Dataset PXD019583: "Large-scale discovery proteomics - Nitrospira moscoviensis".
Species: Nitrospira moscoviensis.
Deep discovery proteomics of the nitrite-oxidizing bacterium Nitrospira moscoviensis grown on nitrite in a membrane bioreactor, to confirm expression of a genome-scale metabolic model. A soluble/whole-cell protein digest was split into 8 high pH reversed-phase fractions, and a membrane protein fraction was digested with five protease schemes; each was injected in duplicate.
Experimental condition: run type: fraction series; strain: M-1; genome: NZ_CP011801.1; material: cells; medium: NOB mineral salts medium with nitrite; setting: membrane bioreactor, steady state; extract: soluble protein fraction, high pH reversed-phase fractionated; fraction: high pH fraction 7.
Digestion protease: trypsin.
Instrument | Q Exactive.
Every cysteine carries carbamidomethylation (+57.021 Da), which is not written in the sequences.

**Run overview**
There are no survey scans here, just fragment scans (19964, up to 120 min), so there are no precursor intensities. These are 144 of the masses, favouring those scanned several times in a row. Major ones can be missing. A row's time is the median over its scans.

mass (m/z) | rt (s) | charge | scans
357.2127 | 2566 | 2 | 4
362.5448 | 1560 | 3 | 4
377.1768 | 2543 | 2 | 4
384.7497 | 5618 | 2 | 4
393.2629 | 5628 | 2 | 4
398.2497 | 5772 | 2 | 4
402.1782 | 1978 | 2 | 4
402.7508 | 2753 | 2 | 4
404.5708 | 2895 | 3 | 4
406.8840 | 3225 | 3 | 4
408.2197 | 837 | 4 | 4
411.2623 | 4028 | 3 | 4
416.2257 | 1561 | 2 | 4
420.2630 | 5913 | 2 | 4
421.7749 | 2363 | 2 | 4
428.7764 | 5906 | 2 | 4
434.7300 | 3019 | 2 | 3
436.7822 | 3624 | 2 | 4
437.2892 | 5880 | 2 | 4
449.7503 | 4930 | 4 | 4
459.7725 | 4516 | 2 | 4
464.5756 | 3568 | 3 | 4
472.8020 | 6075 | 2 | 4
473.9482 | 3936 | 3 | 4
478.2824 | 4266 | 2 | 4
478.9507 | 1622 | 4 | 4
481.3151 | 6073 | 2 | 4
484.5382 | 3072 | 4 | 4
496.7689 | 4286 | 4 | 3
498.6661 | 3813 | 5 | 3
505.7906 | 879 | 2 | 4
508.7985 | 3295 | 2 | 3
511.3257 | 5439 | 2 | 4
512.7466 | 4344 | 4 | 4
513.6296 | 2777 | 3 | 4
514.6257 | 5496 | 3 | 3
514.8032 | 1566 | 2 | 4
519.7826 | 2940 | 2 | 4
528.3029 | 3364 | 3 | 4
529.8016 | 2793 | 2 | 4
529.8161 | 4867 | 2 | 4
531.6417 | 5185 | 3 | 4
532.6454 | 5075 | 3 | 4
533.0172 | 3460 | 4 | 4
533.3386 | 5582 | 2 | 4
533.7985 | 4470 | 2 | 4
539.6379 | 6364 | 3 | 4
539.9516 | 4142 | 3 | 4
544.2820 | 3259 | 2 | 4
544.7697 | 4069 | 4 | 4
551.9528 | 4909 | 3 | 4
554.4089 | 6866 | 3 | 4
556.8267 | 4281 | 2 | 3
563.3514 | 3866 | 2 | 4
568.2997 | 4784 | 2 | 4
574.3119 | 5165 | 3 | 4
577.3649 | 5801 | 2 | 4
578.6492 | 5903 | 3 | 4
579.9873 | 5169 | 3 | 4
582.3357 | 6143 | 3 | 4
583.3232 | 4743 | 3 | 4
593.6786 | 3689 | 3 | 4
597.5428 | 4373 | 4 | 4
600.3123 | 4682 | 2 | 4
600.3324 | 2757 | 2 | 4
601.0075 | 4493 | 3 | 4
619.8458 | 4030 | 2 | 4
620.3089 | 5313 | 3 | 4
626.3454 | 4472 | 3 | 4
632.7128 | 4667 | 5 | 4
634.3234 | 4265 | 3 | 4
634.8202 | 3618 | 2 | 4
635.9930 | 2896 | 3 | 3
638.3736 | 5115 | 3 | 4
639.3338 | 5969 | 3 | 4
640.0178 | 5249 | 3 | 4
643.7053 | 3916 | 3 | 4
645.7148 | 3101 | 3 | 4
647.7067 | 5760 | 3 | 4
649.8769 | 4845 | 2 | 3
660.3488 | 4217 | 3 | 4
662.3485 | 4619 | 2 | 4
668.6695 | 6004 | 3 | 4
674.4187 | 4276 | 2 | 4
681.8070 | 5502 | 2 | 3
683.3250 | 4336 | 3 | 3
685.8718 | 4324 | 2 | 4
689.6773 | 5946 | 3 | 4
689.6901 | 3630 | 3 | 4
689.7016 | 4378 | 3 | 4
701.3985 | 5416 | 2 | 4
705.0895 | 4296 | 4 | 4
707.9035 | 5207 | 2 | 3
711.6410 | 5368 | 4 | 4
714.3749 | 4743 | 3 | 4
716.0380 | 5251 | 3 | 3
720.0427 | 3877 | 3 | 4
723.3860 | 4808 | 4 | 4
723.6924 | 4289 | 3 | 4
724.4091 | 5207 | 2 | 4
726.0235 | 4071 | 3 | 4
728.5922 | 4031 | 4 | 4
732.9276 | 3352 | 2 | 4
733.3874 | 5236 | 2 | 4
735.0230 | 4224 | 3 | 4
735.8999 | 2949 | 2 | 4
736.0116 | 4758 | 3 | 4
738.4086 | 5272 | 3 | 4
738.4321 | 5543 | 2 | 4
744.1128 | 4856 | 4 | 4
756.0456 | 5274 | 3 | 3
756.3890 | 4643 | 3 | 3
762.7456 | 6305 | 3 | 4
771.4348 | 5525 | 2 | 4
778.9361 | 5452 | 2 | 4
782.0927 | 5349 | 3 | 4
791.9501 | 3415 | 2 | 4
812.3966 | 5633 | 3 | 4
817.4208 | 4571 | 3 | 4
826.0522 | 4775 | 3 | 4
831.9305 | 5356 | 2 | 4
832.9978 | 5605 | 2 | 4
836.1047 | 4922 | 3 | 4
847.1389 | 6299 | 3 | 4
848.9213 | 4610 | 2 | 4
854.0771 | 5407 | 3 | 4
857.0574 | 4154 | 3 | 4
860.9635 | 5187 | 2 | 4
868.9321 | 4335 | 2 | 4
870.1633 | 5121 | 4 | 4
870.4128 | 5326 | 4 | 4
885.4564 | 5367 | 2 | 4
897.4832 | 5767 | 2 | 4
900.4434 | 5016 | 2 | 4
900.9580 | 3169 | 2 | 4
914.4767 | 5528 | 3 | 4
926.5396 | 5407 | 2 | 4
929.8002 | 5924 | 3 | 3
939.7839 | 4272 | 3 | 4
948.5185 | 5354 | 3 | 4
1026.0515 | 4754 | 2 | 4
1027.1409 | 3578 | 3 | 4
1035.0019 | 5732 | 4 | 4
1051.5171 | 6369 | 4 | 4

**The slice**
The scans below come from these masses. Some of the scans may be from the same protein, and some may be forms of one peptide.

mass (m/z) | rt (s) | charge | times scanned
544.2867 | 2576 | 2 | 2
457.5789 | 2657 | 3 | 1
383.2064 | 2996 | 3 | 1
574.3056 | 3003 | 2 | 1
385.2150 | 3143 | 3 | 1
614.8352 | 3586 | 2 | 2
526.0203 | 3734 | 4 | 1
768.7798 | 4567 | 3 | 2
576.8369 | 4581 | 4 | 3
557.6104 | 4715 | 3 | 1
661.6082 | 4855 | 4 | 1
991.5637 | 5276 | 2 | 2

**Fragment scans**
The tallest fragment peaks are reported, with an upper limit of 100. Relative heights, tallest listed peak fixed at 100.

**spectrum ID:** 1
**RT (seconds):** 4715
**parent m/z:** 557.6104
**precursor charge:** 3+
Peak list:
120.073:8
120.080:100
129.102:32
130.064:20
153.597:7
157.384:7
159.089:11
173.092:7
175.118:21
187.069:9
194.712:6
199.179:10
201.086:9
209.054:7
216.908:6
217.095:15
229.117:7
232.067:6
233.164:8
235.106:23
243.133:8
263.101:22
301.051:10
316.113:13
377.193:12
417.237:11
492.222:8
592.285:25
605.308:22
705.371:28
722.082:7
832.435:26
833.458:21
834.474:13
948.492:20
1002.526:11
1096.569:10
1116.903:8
Assignment: FDAELFDKLCSGIR
Conf.: 0.90
Assignments:
120.080 imm. F
173.092 int AE-CO
175.118 y1
187.069 int DA
201.086 int AE
235.106 a2
243.133 int EL
263.101 b2
316.113 int DAE
417.237 y7^2
592.285 y5
705.371 y6
833.458 y7
948.492 y8
Probably mixed in: LGINLLDAMR (2+, m/z 558.31): y3 377.193, y4 492.222, y5 605.308, y7 832.435

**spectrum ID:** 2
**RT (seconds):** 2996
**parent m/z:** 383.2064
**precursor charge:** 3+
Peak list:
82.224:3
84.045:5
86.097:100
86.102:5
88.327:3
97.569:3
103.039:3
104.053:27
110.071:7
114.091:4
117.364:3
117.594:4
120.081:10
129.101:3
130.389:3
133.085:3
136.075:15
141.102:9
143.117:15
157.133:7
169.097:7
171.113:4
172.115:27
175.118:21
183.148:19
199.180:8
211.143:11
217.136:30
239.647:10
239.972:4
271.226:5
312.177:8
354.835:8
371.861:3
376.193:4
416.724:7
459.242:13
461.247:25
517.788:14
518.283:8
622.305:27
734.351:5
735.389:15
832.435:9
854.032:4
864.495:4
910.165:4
Assignment: MIAPLYFHR
Conf.: 0.99
Assignments:
86.097 imm. L/I
104.053 imm. M
110.071 imm. H
120.081 imm. F
136.075 imm. Y
141.102 int AP-CO
169.097 int AP
175.118 y1
183.148 int PL-CO
211.143 int PL
217.136 a2
312.177 y2
416.724 y6^2
459.242 y3
622.305 y4
735.389 y5
832.435 y6

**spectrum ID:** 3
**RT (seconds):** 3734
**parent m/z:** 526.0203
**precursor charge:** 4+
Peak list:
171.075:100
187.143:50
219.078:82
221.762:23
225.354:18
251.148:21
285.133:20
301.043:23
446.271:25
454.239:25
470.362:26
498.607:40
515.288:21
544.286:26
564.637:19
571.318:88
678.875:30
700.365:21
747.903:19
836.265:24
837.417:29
Assignment: DMTIFHGVLHLHEPTTPR
Conf.: 0.90
Assignments:
219.078 a2
285.133 int FH
498.607 y13^3
544.286 y9^2
571.318 y5
678.875 y12^2
700.365 y6
837.417 y7

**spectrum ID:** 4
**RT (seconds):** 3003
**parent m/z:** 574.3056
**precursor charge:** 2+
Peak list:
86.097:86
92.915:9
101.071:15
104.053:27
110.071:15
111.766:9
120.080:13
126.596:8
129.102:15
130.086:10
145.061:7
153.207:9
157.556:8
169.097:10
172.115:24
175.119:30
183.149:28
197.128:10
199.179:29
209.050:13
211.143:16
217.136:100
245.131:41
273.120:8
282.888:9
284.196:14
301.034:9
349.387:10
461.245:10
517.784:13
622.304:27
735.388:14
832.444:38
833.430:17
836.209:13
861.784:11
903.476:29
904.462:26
The same neutral mass as scan 2, at another charge and at about the same time. The peaks in common include scan 2's y1, y4, y5 and y6.
Assignment: MIAPLYFHR
Conf.: 0.99
Assignments:
86.097 imm. L/I
104.053 imm. M
110.071 imm. H
120.080 imm. F
169.097 int AP
175.119 y1
183.149 int PL-CO
211.143 int PL
217.136 a2
245.131 b2
622.304 y4
735.388 y5
832.444 y6
903.476 y7

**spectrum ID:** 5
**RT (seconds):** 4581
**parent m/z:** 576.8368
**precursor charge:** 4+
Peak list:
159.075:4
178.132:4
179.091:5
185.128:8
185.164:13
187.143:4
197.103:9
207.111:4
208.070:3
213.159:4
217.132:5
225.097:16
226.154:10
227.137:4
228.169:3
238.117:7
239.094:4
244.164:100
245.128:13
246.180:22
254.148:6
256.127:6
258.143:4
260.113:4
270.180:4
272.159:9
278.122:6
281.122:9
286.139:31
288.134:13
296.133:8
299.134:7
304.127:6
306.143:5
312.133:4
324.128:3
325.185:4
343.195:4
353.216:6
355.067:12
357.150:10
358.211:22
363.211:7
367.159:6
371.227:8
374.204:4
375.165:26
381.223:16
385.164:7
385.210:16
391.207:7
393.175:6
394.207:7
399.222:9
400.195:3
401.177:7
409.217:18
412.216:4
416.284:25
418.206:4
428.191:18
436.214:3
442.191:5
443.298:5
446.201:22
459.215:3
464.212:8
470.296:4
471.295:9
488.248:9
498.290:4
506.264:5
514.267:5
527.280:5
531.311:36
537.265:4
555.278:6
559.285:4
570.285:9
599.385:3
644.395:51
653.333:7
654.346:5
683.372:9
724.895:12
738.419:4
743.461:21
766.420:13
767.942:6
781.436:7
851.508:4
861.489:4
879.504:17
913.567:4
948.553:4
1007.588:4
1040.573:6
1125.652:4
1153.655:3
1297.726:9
Assignment: LASHPFLIKPGTEGLVIDGLVK
Conf.: 0.99
Assignments:
159.075 int AS
185.128 b2
185.164 int LV-CO
197.103 int SH-CO
213.159 int LV
217.132 int PF-CO
225.097 int SH
226.154 int KP
228.169 y2-H2O
238.117 int PGT-H2O
244.164 a3
245.128 int PF
246.180 y2
254.148 b3-H2O
256.127 int PGT
270.180 int GLV
272.159 b3
278.122 int ASH-H2O
286.139 int IDG
296.133 int ASH
358.211 int PFL
381.223 a4
391.207 b4-H2O
399.222 int EGLV
409.217 b4
416.284 y4
442.191 int PGTEG
471.295 int PFLI
506.264 b5
531.311 y5
555.278 int PGTEGL
599.385 int PFLIK
644.395 y6
653.333 b6
724.895 b14^2
743.461 y7
766.420 b7
781.436 b15^2
851.508 a8
861.489 b8-H2O
879.504 b8
913.567 y9
948.553 y18^2
1125.652 y11-H2O
1297.726 y13

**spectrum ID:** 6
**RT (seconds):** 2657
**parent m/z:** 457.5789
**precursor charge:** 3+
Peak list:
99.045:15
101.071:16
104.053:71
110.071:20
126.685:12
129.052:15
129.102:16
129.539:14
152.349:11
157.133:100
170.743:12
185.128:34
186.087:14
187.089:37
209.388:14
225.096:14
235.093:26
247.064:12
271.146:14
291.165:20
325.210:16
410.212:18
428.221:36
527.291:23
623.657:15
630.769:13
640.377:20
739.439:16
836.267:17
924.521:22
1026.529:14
Assignment: ALMMGQVLVHSGK
Conf.: 0.99
Assignments:
101.071 imm. Q
104.053 imm. M
110.071 imm. H
129.102 y1-H2O
157.133 a2
185.128 b2
186.087 int GQ
225.096 int HS
291.165 y3
410.212 y4-H2O
428.221 y4
527.291 y5
640.377 y6
739.439 y7
924.521 y9

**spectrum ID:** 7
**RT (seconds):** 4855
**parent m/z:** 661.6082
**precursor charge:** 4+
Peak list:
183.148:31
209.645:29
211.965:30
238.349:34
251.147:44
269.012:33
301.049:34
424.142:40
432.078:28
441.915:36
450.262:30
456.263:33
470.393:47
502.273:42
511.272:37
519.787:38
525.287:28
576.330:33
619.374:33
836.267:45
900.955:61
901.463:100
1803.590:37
Assignment: none found

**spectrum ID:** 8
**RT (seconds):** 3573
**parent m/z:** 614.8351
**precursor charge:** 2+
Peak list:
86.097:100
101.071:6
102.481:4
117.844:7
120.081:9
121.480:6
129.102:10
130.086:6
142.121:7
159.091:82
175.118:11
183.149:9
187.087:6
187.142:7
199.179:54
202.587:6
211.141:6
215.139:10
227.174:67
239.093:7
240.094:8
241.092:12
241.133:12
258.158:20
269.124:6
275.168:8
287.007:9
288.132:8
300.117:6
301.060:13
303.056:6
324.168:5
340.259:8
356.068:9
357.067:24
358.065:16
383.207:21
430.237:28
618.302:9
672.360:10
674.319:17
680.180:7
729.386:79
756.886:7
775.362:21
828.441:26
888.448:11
Assignment: LTWVGIEPASR
Conf.: 0.99
Assignments:
86.097 imm. L/I
159.091 imm. W
175.118 y1
187.142 a2
215.139 b2
288.132 int TW
383.207 b3-H2O
430.237 y4
672.360 y6
729.386 y7
828.441 y8

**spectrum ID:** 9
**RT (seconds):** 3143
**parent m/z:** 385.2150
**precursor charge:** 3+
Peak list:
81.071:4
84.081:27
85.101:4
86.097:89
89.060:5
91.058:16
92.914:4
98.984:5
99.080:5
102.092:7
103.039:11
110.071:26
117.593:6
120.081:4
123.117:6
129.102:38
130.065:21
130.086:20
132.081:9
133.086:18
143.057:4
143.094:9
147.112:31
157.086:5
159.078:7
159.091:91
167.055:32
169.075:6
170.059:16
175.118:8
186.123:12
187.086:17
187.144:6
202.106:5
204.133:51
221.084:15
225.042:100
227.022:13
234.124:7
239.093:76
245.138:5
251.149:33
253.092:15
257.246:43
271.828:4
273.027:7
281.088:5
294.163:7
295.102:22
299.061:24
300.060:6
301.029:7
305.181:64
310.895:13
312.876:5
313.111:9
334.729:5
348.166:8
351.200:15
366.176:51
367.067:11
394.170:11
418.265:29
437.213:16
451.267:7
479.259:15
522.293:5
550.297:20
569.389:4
Assignment: LHDLAWITGK
Conf.: 0.99
Assignments:
84.081 imm. K-NH3
86.097 imm. L/I
110.071 imm. H
129.102 y1-H2O
130.086 y1-NH3
147.112 y1
159.091 imm. W
186.123 y2-H2O
204.133 y2
251.149 b2
253.092 int HD
294.163 y5-NH3^2
305.181 y3
348.166 b3-H2O
366.176 b3
418.265 y4
437.213 int HDLA
451.267 a4
479.259 b4
550.297 b5

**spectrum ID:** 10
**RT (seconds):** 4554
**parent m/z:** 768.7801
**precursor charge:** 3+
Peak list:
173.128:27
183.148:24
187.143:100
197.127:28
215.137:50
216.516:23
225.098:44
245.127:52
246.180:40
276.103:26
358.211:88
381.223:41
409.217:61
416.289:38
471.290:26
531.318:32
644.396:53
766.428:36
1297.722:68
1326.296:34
The same neutral mass as scan 5, in a different charge state and at about the same time. The peaks in common include scan 5's b4, b7, y2, y4, y5, y6 and y13.
Assignment: LASHPFLIKPGTEGLVIDGLVK
Conf.: 0.90
Assignments:
246.180 y2
358.211 int PFL
381.223 a4
409.217 b4
416.289 y4
531.318 y5
644.396 y6
766.428 b7
1297.722 y13

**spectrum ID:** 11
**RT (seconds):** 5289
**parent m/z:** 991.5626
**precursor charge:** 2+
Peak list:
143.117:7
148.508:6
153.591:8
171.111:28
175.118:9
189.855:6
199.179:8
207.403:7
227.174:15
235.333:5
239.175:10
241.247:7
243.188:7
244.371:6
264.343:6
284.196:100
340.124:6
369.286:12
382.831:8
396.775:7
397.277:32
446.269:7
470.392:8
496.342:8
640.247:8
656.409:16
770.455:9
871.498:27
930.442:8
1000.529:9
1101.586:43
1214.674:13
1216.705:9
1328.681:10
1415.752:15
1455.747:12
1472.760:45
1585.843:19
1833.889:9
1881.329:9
Assignment: AVLLIGSNITETNPLTAVR
Conf.: 0.99
Assignments:
143.117 a2
171.111 b2
175.118 y1
199.179 int LL-CO
227.174 int LL
284.196 b3
369.286 a4
397.277 b4
446.269 y4
656.409 y6
770.455 y7
871.498 y8
1000.529 y9
1101.586 y10
1214.674 y11
1415.752 y13
1455.747 y14-NH3
1472.760 y14
1585.843 y15

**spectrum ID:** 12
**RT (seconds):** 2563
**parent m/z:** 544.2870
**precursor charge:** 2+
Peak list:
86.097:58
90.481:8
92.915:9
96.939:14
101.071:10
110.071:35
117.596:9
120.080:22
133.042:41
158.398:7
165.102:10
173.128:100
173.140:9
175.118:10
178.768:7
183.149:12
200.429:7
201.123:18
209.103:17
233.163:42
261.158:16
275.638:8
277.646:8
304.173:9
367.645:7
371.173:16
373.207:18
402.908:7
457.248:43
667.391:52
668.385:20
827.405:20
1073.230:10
Assignment: IFCPIPQGR
Conf.: 0.99
Assignments:
86.097 imm. L/I
101.071 imm. Q
120.080 imm. F
133.042 imm. C(cam)
175.118 y1
233.163 a2
261.158 b2
371.173 int CPI
457.248 y4
667.391 y6
827.405 y7

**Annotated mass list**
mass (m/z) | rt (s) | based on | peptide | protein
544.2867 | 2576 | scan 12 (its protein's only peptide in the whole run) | IFCPIPQGR | Putative N-acetyltransferase (A0A0K2G7M0) (rests on one peptide)
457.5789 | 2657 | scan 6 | ALMMGQVLVHSGK | Putative NADH-quinone oxidoreductase, subunit G (A0A0K2G6N0)
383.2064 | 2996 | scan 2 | MIAPLYFHR | Putative Proline iminopeptidase (A0A0K2GFI6)
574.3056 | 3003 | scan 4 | MIAPLYFHR | Putative Proline iminopeptidase (A0A0K2GFI6)
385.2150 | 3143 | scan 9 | LHDLAWITGK | Putative NADH-quinone oxidoreductase, subunit G (A0A0K2G6N0)
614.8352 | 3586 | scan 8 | LTWVGIEPASR | Putative NADH-quinone oxidoreductase, subunit G (A0A0K2G6N0)
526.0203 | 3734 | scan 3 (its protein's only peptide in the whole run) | DMTIFHGVLHLHEPTTPR | protein-glutamate O-methyltransferase (A0A0K2GH53) (rests on one peptide)
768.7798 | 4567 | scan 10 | LASHPFLIKPGTEGLVIDGLVK | Putative NADH-quinone oxidoreductase, subunit G (A0A0K2G6N0)
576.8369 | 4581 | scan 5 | LASHPFLIKPGTEGLVIDGLVK | Putative NADH-quinone oxidoreductase, subunit G (A0A0K2G6N0)
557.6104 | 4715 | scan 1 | FDAELFDKLCSGIR | Putative Proline iminopeptidase (A0A0K2GFI6)
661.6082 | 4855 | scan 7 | unknown | -
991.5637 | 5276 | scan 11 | AVLLIGSNITETNPLTAVR | Putative NADH-quinone oxidoreductase, subunit G (A0A0K2G6N0)

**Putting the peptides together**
- Scans 1, 2 and 4: 2 peptides of Putative Proline iminopeptidase (NITMOv2_3217, A0A0K2GFI6). These scans cover residues 164-186 of its 278 residues.
- Scans 5, 6, 8, 9, 10 and 11: 5 peptides of Putative NADH-quinone oxidoreductase, subunit G (NITMOv2_0163, A0A0K2G6N0). These scans cover residues 400-418, 443-464, 544-553, 787-799 and 889-899 of its 901 residues.